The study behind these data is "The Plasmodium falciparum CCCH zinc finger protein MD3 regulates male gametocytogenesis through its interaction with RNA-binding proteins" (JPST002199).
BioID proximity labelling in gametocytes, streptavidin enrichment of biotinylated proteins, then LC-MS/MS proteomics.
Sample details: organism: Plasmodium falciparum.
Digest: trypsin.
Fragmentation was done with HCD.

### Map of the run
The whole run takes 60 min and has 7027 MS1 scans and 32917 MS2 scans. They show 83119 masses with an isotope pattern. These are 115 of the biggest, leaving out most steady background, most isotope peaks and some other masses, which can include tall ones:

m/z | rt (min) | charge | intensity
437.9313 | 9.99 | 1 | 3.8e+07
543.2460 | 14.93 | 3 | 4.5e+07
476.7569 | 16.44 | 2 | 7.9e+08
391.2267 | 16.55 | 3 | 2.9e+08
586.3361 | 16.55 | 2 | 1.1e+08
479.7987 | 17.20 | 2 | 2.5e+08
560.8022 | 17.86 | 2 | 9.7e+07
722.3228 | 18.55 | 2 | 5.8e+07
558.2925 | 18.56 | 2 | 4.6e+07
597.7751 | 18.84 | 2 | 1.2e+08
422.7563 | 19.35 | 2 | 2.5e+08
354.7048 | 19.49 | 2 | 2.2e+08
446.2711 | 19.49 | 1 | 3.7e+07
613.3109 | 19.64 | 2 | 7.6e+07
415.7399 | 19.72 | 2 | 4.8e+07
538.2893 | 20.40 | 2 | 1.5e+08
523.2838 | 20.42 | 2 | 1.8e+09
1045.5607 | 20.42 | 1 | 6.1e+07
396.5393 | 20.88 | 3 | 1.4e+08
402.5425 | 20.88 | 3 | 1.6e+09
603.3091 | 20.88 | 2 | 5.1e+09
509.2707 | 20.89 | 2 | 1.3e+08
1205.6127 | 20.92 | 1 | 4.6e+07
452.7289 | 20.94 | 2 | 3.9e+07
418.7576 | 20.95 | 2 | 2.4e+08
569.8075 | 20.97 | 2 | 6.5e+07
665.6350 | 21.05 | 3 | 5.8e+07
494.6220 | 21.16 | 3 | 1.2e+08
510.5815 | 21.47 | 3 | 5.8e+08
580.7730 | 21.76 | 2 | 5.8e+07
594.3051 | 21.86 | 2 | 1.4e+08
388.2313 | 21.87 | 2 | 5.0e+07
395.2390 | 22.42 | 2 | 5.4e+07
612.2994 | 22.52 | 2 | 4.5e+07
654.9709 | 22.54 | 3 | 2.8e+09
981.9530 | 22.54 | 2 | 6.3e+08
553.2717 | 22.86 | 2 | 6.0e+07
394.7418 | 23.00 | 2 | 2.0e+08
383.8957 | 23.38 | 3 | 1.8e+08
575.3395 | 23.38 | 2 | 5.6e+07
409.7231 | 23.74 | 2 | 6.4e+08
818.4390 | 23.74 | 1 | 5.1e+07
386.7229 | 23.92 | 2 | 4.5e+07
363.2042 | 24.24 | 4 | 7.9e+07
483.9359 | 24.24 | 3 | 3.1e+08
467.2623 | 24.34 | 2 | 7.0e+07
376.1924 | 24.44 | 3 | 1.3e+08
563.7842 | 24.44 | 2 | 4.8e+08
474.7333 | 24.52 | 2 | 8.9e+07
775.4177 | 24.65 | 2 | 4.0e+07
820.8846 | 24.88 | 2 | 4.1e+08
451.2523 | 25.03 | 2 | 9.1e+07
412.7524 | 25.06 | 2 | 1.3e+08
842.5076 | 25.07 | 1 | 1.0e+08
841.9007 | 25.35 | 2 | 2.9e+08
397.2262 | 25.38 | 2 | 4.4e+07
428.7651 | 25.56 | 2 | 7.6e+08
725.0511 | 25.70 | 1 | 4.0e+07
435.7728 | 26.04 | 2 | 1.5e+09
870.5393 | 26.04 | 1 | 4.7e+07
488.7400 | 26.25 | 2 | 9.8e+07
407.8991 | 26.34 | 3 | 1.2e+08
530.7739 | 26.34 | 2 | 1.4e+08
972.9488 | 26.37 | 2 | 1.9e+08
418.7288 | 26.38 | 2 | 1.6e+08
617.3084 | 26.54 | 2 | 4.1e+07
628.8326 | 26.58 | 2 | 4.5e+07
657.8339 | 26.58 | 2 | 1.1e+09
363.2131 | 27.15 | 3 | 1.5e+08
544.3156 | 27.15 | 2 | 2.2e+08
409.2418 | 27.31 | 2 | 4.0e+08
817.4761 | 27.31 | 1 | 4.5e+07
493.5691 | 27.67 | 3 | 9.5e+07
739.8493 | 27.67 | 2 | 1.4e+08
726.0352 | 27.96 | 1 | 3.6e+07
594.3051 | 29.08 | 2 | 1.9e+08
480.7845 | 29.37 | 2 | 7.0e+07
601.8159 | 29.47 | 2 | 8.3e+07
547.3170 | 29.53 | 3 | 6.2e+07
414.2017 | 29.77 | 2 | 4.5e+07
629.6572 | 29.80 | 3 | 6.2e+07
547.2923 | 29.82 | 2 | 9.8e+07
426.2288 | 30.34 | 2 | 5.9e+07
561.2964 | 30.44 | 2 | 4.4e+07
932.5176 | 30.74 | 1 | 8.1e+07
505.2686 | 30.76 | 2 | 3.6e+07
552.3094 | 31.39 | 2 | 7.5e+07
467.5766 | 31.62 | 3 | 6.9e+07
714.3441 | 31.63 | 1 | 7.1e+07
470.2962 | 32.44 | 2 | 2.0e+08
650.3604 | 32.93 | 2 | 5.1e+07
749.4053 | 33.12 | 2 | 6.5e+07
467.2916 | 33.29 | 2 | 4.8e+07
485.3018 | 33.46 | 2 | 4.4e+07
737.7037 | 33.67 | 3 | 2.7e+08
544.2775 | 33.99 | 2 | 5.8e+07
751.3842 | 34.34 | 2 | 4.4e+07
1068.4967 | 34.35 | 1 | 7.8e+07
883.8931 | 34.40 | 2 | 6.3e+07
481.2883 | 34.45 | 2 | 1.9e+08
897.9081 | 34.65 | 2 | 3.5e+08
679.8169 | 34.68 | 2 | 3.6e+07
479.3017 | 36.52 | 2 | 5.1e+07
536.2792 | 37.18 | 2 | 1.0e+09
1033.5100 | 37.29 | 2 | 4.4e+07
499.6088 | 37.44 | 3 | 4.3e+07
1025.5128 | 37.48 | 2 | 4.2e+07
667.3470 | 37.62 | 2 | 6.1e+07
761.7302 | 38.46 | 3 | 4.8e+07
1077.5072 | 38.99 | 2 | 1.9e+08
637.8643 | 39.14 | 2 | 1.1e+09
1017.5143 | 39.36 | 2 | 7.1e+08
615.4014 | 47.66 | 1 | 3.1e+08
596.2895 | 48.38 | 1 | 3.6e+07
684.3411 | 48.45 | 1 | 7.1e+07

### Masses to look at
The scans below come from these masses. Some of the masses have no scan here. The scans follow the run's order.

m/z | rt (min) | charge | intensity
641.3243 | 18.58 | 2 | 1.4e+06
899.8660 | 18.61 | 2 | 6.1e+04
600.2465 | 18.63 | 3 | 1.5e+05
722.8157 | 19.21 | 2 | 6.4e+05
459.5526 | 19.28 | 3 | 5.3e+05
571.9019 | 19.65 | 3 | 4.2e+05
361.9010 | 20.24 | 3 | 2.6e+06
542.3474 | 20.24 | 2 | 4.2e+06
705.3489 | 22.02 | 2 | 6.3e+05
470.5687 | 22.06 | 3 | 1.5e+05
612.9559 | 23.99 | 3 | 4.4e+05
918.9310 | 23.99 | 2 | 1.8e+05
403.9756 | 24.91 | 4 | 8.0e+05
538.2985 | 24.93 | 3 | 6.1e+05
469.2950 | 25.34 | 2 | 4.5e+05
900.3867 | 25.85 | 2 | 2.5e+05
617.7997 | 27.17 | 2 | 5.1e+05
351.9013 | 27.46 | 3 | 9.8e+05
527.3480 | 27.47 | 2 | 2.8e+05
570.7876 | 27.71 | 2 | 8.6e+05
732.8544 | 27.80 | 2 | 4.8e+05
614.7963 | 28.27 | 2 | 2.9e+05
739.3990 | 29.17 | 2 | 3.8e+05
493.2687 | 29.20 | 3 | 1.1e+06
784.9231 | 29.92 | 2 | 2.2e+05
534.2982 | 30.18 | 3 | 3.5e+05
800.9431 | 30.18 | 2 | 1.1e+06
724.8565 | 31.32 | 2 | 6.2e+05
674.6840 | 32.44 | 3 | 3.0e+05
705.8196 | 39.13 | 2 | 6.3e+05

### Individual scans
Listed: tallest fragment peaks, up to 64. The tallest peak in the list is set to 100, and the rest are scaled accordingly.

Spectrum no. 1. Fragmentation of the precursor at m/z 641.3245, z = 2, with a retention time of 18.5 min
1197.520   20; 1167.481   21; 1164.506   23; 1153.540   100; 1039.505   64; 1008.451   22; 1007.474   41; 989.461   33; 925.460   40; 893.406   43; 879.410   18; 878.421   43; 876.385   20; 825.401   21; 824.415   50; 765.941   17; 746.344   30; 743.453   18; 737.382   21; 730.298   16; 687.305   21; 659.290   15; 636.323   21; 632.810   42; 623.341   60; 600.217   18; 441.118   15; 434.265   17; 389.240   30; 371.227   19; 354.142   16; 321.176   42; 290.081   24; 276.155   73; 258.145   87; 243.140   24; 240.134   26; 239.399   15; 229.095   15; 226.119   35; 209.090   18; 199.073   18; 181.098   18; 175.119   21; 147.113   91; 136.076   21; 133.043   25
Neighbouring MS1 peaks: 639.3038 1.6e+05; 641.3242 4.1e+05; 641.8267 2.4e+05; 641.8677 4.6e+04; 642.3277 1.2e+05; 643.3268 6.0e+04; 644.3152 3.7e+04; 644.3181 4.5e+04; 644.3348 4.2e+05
ID: KNNTSNSFLEK
Posterior probability: 99%
Peak labels:
  147.113 y1 +K
  276.155 y2 +E
  389.240 y3 +L
  623.341 y5 +SF
  737.382 y6 +N
  824.415 y7 +S
  925.460 y8 +T
  1039.505 y9 +N
  1153.540 y10 +N
  746.344 b7
  893.406 b8 +F
  258.145 y2-18
  371.227 y3-18
  226.119 b2-17
  876.385 b8-17
  989.461 b9-17
  632.810 p-17(2+)
  229.095 int(NN)

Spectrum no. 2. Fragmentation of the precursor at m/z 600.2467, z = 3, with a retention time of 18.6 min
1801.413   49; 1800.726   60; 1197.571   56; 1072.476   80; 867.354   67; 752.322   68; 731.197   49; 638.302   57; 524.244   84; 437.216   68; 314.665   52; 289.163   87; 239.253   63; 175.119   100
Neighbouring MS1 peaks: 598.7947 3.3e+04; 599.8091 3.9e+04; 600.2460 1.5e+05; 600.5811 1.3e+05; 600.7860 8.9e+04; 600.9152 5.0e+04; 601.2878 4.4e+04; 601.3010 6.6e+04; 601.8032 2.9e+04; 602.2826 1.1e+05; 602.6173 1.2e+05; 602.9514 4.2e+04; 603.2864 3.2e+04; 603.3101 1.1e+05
ID: NVHDDTSYDNNSFDR
Posterior probability: 90%
Peak labels:
  175.119 y1 +R
  437.216 y3 +FD
  524.244 y4 +S
  752.322 y6 +NN
  867.354 y7 +D

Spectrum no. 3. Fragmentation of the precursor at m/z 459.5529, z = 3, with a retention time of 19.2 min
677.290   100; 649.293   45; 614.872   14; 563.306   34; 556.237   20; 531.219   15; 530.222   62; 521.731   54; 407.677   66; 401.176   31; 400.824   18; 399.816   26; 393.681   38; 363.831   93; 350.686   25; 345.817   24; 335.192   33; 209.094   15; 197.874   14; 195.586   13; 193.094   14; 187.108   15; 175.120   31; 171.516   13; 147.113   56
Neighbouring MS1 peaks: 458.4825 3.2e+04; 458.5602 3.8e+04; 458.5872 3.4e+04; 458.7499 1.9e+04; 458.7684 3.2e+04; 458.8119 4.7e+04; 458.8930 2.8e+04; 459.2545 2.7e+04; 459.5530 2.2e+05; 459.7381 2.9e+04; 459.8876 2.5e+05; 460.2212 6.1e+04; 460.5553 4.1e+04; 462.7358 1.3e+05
ID: REDEFHIDSTK
Posterior probability: 99%
Peak labels:
  147.113 y1 +K
  335.192 y3 +ST
  563.306 y5 +ID
  350.686 y6(2+) +H
  401.176 b3 +RED
  530.222 b4 +E
  677.290 b5 +F
  407.677 b6(2+) +H
  521.731 b8(2+) +ID
  556.237 b9-18(2+)
  649.293 a5

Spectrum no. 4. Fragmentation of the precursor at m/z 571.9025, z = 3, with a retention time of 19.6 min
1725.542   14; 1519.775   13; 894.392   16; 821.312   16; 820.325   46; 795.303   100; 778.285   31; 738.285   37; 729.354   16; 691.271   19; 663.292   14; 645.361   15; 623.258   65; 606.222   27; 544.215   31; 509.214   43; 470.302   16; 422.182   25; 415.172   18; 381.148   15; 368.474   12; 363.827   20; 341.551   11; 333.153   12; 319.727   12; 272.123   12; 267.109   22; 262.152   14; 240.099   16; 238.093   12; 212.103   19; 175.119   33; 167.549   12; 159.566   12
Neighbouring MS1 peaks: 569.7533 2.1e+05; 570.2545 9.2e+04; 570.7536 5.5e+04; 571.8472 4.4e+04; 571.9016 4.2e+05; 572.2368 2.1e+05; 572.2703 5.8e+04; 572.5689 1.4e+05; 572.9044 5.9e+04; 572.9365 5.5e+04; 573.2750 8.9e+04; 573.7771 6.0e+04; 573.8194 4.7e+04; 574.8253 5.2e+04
ID: YNHEFEVGDNSC(cam)SR
Posterior probability: 99%
Peak labels:
  175.119 y1 +R
  262.152 y2 +S
  422.182 y3 +C(cam)
  509.214 y4 +S
  623.258 y5 +N
  738.285 y6 +D
  795.303 y7 +G
  415.172 b3 +YNH
  544.215 b4 +E
  820.325 b6 +FE
  778.285 y7-17
  267.109 int(HE)
  272.123 int(VGD)

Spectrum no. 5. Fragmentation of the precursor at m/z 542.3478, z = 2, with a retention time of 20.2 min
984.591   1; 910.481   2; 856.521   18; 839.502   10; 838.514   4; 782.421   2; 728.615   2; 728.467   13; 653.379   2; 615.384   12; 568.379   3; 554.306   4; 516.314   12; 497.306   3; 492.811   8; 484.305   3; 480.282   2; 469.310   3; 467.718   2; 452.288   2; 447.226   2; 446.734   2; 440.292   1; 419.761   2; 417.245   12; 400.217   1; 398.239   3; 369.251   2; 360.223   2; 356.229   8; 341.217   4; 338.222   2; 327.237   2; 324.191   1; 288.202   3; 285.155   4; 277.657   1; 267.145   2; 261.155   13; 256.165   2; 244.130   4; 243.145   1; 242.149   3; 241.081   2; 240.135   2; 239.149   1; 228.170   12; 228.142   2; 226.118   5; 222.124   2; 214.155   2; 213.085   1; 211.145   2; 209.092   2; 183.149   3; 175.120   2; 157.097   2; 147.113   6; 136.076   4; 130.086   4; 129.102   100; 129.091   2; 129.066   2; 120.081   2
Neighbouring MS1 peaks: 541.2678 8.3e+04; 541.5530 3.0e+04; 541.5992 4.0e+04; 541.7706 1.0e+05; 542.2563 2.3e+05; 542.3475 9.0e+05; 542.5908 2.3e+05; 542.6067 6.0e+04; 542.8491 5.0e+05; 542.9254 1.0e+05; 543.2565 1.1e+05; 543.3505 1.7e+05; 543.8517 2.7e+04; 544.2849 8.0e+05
ID: VKQIVVGVNK
Posterior probability: 99%
Peak labels:
  147.113 y1 +K
  261.155 y2 +N
  360.223 y3 +V
  417.245 y4 +G
  516.314 y5 +V
  615.384 y6 +V
  728.467 y7 +I
  856.521 y8 +Q
  492.811 y9(2+) +K
  228.170 b2 +VK
  356.229 b3 +Q
  469.310 b4 +I
  568.379 b5 +V
  129.102 y1-18
  130.086 y1-17
  243.145 y2-18
  244.130 y2-17
  400.217 y4-17
  839.502 y8-17
  484.305 y9-17(2+)
  211.145 b2-17
  338.222 b3-18
  452.288 b4-17
  157.097 int(VG)
  214.155 int(QI-28)
  242.149 int(QI)
  256.165 int(VVG)
  341.217 int(QIV)
  369.251 int(IVVG)

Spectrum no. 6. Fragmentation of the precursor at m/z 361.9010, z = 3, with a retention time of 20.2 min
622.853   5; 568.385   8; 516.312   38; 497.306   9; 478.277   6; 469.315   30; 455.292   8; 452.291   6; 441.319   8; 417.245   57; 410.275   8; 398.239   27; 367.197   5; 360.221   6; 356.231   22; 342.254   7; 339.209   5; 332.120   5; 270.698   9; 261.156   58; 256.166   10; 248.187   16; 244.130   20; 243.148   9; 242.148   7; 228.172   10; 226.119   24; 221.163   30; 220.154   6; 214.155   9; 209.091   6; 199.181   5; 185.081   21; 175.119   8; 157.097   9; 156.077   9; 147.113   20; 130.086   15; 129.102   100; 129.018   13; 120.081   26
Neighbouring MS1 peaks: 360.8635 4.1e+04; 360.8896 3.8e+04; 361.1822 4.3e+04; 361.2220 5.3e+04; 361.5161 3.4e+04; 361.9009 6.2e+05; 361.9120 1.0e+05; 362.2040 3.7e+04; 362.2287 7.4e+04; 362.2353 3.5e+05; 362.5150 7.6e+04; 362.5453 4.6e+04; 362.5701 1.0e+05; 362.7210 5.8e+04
The same neutral mass as scan 5, at another charge and at about the same time. Recurring here: that scan's b3, b4, b5, y1, y2, y3, y4 and y5.
ID: VKQIVVGVNK
Posterior probability: 99%
Peak labels:
  147.113 y1 +K
  261.156 y2 +N
  360.221 y3 +V
  417.245 y4 +G
  516.312 y5 +V
  228.172 b2 +VK
  356.231 b3 +Q
  469.315 b4 +I
  568.385 b5 +V
  129.102 y1-18
  130.086 y1-17
  244.130 y2-17
  339.209 b3-17
  452.291 b4-17
  441.319 a4
  157.097 int(VG)
  214.155 int(QI-28)
  242.148 int(QI)
  256.166 int(VVG)

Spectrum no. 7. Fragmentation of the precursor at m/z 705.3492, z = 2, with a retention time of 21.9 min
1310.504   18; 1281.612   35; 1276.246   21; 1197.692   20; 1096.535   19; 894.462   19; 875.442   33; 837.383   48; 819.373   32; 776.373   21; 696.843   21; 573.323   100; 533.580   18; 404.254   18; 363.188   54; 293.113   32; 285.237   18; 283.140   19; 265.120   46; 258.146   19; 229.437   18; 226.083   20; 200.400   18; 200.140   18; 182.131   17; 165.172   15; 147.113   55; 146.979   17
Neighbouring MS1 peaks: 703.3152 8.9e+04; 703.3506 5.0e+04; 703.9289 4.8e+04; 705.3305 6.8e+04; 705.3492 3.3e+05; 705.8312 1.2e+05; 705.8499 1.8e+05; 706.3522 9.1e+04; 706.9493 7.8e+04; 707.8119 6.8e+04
ID: KADNSSSFPLSEK
Posterior probability: 99%
Peak labels:
  147.113 y1 +K
  363.188 y3 +SE
  573.323 y5 +PL
  894.462 y8 +SSF
  1281.612 y12
  200.140 b2 +KA
  837.383 b8
  258.146 y2-18
  182.131 b2-18
  819.373 b8-18
  696.843 p-17(2+)

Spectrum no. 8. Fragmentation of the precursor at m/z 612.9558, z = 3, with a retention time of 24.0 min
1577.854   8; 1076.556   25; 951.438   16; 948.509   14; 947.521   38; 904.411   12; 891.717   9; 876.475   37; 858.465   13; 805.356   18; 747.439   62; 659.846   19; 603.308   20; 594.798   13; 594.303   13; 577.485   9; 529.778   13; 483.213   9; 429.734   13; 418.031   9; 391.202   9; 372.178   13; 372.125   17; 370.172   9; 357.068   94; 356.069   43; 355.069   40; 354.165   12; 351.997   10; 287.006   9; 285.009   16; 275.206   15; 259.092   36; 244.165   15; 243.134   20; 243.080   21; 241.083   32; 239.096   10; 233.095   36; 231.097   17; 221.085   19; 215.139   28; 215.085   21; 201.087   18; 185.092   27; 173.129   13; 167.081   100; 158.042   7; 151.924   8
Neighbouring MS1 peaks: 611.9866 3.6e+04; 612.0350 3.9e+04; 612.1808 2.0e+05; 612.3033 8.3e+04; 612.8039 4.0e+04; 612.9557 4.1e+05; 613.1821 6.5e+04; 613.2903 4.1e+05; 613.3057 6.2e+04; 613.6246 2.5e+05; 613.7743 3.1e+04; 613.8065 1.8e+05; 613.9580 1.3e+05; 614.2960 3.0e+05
ID: EMEELEEAEGTSNLKK
Posterior probability: 90%
Peak labels:
  275.206 y2 +KK
  747.439 y7
  876.475 y8 +E
  947.521 y9 +A
  1076.556 y10 +E
  603.308 y11(2+) +E
  659.846 y12(2+) +L
  858.465 y8-18
  429.734 y8-18(2+)
  529.778 y10-18(2+)
  594.303 y11-18(2+)
  594.798 y11-17(2+)
  243.080 b2-18
  372.125 b3-18
  233.095 a2
  354.165 int(EEL-18)
  372.178 int(EEL)

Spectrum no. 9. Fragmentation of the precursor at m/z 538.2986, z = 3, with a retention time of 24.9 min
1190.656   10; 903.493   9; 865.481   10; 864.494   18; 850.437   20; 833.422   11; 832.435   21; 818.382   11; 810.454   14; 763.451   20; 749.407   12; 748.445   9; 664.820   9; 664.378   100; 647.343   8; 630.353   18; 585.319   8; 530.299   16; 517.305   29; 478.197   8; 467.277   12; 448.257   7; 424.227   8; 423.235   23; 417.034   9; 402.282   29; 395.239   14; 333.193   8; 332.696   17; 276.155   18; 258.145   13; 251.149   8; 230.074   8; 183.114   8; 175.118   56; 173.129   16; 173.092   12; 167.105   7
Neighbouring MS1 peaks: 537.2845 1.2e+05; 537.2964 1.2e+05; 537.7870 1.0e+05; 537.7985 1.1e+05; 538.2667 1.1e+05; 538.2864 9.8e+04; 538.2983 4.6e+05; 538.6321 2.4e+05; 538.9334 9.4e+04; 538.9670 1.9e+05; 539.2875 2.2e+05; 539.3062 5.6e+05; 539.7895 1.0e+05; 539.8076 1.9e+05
ID: ATLHPTQTVFDVKR
Posterior probability: 99%
Peak labels:
  175.118 y1 +R
  402.282 y3 +VK
  517.305 y4 +D
  664.378 y5 +F
  332.696 y5(2+)
  763.451 y6 +V
  864.494 y7 +T
  1190.656 y10 +PTQ
  173.092 b2 +AT
  423.235 b4 +LH
  749.407 b7 +PTQ
  850.437 b8 +T
  647.343 y5-17
  832.435 b8-18
  833.422 b8-17
  395.239 a4
  251.149 int(LH)

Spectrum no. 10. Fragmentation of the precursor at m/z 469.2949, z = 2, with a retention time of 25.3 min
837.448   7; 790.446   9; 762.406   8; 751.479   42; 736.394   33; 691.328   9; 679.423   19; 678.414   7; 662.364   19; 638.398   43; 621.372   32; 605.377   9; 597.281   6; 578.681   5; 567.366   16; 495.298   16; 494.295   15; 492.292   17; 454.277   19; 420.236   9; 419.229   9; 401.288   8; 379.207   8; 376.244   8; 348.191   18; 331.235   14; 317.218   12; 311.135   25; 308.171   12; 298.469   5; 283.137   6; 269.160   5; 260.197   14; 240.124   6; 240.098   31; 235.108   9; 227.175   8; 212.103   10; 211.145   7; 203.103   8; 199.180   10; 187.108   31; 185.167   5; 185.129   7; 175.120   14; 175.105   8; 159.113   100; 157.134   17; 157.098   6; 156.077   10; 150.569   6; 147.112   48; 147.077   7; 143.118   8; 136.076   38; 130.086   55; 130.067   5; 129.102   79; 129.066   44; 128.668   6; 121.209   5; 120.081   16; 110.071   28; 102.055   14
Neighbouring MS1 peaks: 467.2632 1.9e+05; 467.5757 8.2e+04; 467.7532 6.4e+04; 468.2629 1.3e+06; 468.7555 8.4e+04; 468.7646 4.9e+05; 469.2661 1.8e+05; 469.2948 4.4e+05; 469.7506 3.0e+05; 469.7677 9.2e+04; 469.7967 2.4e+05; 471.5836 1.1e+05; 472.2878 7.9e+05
ID: SVIAIHGIK
Posterior probability: 99%
Peak labels:
  147.112 y1 +K
  260.197 y2 +I
  317.218 y3 +G
  454.277 y4 +H
  567.366 y5 +I
  638.398 y6 +A
  751.479 y7 +I
  376.244 y7(2+)
  187.108 b2 +SV
  621.372 b6
  129.102 y1-18
  130.086 y1-17
  159.113 a2
  308.171 int(IHG)
  379.207 int(AIHG)
  110.071 immonium H

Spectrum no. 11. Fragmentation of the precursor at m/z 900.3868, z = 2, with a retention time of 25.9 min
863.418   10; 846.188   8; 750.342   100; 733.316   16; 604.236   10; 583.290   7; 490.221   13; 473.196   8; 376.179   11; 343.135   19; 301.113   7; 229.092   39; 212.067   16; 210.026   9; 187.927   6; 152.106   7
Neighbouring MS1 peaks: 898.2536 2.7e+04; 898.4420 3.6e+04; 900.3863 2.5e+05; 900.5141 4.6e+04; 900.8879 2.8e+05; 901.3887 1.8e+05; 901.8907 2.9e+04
ID: NNNMGDQYLPYNNDK
Posterior probability: 90%
Peak labels:
  376.179 y3 +NDK
  490.221 y4 +N
  750.342 y6 +PY
  863.418 y7 +L
  229.092 b2 +NN
  343.135 b3 +N
  473.196 y4-17
  733.316 y6-17
  212.067 b2-17
  301.113 int(GDQ)
  604.236 int(PYNND)

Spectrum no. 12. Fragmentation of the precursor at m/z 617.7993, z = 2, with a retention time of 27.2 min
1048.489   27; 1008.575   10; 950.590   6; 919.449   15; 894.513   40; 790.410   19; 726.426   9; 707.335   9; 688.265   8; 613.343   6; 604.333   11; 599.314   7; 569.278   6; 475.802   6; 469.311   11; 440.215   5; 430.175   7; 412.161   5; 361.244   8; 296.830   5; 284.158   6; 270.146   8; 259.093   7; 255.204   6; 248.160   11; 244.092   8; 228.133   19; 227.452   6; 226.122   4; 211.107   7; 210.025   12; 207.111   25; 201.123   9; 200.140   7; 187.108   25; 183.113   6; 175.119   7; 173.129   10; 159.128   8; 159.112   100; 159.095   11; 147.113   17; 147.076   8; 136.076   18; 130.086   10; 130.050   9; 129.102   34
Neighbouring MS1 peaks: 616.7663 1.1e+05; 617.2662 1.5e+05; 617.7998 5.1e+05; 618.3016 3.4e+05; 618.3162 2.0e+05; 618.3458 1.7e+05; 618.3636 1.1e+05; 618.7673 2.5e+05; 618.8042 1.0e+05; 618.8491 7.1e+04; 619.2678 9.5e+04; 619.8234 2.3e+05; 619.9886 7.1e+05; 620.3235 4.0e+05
ID: SVEEWNEITK
Posterior probability: 99%
Peak labels:
  147.113 y1 +K
  248.160 y2 +T
  361.244 y3 +I
  604.333 y5 +NE
  790.410 y6 +W
  919.449 y7 +E
  1048.489 y8 +E
  187.108 b2 +SV
  129.102 y1-18
  130.086 y1-17
  159.112 a2
  412.161 int(EWN-18)
  430.175 int(EWN)

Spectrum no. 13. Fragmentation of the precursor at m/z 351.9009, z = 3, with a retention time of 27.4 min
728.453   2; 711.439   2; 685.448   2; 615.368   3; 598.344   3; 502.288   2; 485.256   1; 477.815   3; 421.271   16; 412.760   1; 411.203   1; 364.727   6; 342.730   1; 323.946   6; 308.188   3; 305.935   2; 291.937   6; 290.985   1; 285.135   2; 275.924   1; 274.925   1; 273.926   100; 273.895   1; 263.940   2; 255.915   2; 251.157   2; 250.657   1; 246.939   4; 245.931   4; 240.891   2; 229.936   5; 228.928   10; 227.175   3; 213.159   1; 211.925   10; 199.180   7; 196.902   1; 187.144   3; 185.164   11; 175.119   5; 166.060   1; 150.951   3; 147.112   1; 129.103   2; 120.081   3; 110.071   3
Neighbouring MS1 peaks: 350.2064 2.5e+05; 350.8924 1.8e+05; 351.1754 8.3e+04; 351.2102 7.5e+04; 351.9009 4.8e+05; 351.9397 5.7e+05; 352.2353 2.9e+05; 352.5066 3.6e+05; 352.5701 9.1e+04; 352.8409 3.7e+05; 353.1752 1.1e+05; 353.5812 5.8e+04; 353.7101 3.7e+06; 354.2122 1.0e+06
ID: VIIILNGRR
Posterior probability: 99%
Peak labels:
  175.119 y1 +R
  502.288 y4 +NGR
  615.368 y5 +L
  308.188 y5(2+)
  728.453 y6 +I
  364.727 y6(2+)
  421.271 y7(2+) +I
  477.815 y8(2+) +I
  213.159 b2 +VI
  485.256 y4-17
  598.344 y5-17
  412.760 y7-17(2+)
  185.164 a2

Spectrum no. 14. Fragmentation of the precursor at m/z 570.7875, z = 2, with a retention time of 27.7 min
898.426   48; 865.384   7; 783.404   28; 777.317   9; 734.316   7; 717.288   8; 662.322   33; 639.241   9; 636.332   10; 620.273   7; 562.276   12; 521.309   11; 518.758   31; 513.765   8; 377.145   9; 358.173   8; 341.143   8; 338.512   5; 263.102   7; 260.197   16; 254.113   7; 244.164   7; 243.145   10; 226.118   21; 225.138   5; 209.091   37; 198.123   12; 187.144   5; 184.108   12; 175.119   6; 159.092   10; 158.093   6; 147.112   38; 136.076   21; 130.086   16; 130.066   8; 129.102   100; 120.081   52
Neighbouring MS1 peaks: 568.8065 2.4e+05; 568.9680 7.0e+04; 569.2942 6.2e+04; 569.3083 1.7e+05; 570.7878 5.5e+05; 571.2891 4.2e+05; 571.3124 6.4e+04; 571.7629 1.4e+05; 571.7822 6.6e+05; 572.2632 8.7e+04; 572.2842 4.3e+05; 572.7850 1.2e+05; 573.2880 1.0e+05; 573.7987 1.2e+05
ID: NKDFDNFLK
Posterior probability: 99%
Peak labels:
  147.112 y1 +K
  260.197 y2 +L
  521.309 y4 +NF
  636.332 y5 +D
  783.404 y6 +F
  898.426 y7 +D
  513.765 y8(2+) +K
  243.145 b2 +NK
  358.173 b3 +D
  620.273 b5 +FD
  734.316 b6 +N
  129.102 y1-18
  130.086 y1-17
  225.138 b2-18
  226.118 b2-17
  341.143 b3-17
  717.288 b6-17
  562.276 p-17(2+)
  263.102 int(DF)
  377.145 int(FDN)
  120.081 immonium F

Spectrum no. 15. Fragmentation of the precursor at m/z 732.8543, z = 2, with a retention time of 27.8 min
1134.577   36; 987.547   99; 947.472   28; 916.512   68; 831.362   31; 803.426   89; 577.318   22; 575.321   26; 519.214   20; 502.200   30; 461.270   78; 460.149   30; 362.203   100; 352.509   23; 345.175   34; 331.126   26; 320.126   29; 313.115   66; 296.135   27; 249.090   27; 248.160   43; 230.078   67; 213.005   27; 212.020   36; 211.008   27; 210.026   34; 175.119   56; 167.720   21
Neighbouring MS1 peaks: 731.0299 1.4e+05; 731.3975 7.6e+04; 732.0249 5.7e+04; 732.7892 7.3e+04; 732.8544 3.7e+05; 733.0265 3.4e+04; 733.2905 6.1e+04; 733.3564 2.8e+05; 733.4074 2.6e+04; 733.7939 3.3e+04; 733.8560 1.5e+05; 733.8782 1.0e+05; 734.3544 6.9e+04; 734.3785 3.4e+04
ID: DNTM(ox)AIDNIVNTK
Posterior probability: 99%
Peak labels:
  248.160 y2 +TK
  362.203 y3 +N
  461.270 y4 +V
  803.426 y7 +DNI
  916.512 y8 +I
  987.547 y9 +A
  1134.577 y10 +M(ox)
  230.078 b2 +DN
  331.126 b3 +T
  345.175 y3-17
  313.115 b3-18
  460.149 b4-18
  249.090 int(TM(ox))
  320.126 int(TM(ox)A)

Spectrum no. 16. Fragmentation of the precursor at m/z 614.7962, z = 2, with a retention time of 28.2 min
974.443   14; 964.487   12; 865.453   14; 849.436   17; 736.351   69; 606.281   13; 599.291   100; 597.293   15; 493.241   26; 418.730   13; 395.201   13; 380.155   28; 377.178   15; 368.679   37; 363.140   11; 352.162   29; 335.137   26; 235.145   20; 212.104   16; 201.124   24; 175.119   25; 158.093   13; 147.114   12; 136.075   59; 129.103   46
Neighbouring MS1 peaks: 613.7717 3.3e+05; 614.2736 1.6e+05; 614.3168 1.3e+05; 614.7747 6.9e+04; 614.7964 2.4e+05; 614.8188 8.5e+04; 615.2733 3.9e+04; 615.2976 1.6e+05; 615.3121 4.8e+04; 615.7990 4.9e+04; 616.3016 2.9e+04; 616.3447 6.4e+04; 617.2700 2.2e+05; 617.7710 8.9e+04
ID: (pyro)-QGPNLHGFYGR
Posterior probability: 99%
Peak labels:
  175.119 y1 +R
  395.201 y3 +YG
  599.291 y5 +GF
  736.351 y6 +H
  368.679 y6(2+)
  849.436 y7 +L
  380.155 b4
  493.241 b5 +L
  158.093 y1-17
  352.162 a4
  606.281 p-17(2+)
  212.104 int(PN)
  136.075 immonium Y

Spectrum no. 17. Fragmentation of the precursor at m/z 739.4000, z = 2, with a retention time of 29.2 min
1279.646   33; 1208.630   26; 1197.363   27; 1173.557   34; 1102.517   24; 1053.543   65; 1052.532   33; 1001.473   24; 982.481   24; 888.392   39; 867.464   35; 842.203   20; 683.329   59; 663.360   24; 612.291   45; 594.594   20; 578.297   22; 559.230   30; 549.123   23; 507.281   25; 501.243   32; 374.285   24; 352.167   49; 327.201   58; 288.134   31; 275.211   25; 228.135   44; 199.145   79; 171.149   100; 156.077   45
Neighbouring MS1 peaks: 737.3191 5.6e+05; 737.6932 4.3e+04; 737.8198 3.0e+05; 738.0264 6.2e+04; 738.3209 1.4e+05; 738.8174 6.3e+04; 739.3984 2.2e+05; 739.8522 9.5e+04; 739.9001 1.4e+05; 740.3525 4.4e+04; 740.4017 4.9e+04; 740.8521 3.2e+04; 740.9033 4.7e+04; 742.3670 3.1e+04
ID: VVAGVANALAHRYH
Posterior probability: 90%
Peak labels:
  156.077 y1 +H
  612.291 y4 +HRY
  683.329 y5 +A
  867.464 y7 +AL
  1052.532 y9 +AN
  1208.630 y11 +GV
  1279.646 y12 +A
  199.145 b2 +VV
  327.201 b4 +AG
  171.149 a2
  228.135 int(VAG)
Another precursor seems to contribute: GTFATLSELHC(cam)DK [z=2] - y4 559.230, y8 1001.473, y9 1102.517, y10 1173.557

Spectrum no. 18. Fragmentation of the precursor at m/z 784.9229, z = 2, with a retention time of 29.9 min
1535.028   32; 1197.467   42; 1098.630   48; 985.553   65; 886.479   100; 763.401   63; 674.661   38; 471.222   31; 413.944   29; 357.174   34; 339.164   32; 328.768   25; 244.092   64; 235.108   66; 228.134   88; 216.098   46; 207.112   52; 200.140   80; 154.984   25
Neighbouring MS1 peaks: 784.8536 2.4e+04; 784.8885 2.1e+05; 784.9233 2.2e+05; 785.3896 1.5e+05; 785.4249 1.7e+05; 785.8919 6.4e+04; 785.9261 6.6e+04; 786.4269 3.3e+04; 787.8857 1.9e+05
ID: NLNELVGNNQNVIK
Posterior probability: 90%
Peak labels:
  886.479 y8
  985.553 y9 +V
  1098.630 y10 +L
  228.134 b2 +NL
  471.222 b4 +NE
  200.140 a2
  216.098 int(NE-28)
  244.092 int(NE)

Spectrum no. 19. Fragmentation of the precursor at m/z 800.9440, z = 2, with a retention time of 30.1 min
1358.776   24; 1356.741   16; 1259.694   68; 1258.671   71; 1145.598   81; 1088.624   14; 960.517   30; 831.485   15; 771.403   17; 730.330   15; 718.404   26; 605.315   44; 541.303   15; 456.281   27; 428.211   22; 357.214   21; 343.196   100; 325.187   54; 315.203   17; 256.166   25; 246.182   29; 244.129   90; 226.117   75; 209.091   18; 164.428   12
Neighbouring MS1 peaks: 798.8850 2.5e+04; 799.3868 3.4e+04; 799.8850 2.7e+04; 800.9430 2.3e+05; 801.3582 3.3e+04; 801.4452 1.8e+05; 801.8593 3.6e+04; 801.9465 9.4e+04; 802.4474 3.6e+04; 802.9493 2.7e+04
ID: DKVIGQEIITEEVK
Posterior probability: 99%
Peak labels:
  246.182 y2 +VK
  605.315 y5 +TEE
  718.404 y6 +I
  831.485 y7 +I
  960.517 y8 +E
  1145.598 y10 +GQ
  1258.671 y11 +I
  244.129 b2 +DK
  343.196 b3 +V
  456.281 b4 +I
  357.214 y3-18
  226.117 b2-18
  325.187 b3-18
  315.203 a3
  428.211 int(IGQE)

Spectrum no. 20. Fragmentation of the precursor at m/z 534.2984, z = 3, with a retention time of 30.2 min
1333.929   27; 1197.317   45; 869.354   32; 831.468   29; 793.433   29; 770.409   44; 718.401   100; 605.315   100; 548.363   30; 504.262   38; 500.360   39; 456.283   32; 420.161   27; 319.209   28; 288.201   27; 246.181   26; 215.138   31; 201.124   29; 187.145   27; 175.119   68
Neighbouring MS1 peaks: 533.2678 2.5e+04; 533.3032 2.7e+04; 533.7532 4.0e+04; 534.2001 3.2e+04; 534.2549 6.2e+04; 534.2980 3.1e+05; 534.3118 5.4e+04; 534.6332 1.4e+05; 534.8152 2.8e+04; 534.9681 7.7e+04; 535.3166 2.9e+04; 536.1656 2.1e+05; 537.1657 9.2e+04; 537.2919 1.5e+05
The same neutral mass as scan 19, at another charge and at about the same time. The peaks in common include that scan's b4, y2, y5, y6 and y7.
ID: DKVIGQEIITEEVK
Posterior probability: 90%
Peak labels:
  246.181 y2 +VK
  504.262 y4 +EE
  605.315 y5 +T
  718.401 y6 +I
  831.468 y7 +I
  456.283 b4
  770.409 b7 +GQE
  187.145 int(IT-28)
  215.138 int(IT)

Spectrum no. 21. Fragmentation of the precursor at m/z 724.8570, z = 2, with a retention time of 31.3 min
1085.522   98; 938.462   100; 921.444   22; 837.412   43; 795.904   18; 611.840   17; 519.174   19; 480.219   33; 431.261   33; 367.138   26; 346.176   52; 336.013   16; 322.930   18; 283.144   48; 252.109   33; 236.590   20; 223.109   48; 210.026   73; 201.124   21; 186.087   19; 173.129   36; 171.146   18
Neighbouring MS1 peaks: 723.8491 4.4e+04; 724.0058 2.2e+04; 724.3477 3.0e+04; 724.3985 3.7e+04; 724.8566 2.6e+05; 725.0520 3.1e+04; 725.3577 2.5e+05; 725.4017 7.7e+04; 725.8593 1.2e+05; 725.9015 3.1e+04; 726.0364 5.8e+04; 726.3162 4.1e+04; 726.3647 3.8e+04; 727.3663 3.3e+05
ID: LSYFTNYENGIK
Posterior probability: 90%
Peak labels:
  431.261 y4
  837.412 y7 +NYE
  938.462 y8 +T
  1085.522 y9 +F
  201.124 b2 +LS
  921.444 y8-17
  346.176 b3-18
  173.129 a2

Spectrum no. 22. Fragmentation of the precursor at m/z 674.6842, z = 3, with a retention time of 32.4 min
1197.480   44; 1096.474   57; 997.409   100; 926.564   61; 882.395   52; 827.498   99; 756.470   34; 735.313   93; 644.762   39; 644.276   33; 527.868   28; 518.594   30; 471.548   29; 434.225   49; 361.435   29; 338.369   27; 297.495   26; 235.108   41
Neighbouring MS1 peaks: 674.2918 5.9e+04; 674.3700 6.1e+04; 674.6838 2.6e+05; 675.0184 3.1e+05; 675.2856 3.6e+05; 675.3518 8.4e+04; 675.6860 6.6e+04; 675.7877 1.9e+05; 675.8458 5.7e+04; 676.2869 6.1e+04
ID: KIIGASSVAVVDFGEDSAEK
Posterior probability: 90%
Peak labels:
  434.225 y4
  735.313 y7 +GED
  882.395 y8 +F
  997.409 y9 +D
  1096.474 y10 +V
  756.470 b8
  827.498 b9 +A
  926.564 b10 +V

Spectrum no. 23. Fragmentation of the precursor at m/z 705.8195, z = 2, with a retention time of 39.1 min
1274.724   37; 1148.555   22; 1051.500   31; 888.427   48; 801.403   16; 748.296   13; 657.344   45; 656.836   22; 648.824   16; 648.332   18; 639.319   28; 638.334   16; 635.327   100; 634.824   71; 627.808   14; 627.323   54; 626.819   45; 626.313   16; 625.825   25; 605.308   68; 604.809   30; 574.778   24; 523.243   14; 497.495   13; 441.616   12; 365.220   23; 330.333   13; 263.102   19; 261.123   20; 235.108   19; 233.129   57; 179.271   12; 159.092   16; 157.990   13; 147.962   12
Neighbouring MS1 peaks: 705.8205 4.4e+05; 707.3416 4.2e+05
ID: FDPYSYSWFAK
Posterior probability: 99%
Peak labels:
  365.220 y3 +FAK
  638.334 y5 +SW
  801.403 y6 +Y
  888.427 y7 +S
  1051.500 y8 +Y
  1148.555 y9 +P
  574.778 y9(2+)
  263.102 b2 +FD
  235.108 a2
  159.092 immonium W

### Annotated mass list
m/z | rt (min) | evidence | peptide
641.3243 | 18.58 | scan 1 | KNNTSNSFLEK
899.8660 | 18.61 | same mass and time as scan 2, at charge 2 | NVHDDTSYDNNSFDR
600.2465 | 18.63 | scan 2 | NVHDDTSYDNNSFDR
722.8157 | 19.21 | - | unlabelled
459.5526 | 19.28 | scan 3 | REDEFHIDSTK
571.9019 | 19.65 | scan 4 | YNHEFEVGDNSC(cam)SR
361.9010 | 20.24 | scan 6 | VKQIVVGVNK
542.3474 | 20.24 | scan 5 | VKQIVVGVNK
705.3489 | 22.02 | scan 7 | KADNSSSFPLSEK
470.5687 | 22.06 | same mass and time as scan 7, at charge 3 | KADNSSSFPLSEK
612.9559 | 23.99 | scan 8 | EMEELEEAEGTSNLKK
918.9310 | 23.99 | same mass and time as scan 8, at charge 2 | EMEELEEAEGTSNLKK
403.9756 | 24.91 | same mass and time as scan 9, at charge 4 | ATLHPTQTVFDVKR
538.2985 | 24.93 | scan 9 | ATLHPTQTVFDVKR
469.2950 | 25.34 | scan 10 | SVIAIHGIK
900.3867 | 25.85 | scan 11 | NNNMGDQYLPYNNDK
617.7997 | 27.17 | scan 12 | SVEEWNEITK
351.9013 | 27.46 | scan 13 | VIIILNGRR
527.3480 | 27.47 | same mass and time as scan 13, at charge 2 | VIIILNGRR
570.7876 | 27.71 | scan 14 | NKDFDNFLK
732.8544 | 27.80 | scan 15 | DNTM(ox)AIDNIVNTK
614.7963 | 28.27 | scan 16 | (pyro)-QGPNLHGFYGR
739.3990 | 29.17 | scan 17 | VVAGVANALAHRYH
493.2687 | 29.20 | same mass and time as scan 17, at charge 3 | VVAGVANALAHRYH
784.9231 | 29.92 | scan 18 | NLNELVGNNQNVIK
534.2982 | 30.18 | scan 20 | DKVIGQEIITEEVK
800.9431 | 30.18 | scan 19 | DKVIGQEIITEEVK
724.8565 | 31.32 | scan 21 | LSYFTNYENGIK
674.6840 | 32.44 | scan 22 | KIIGASSVAVVDFGEDSAEK
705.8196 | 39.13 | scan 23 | FDPYSYSWFAK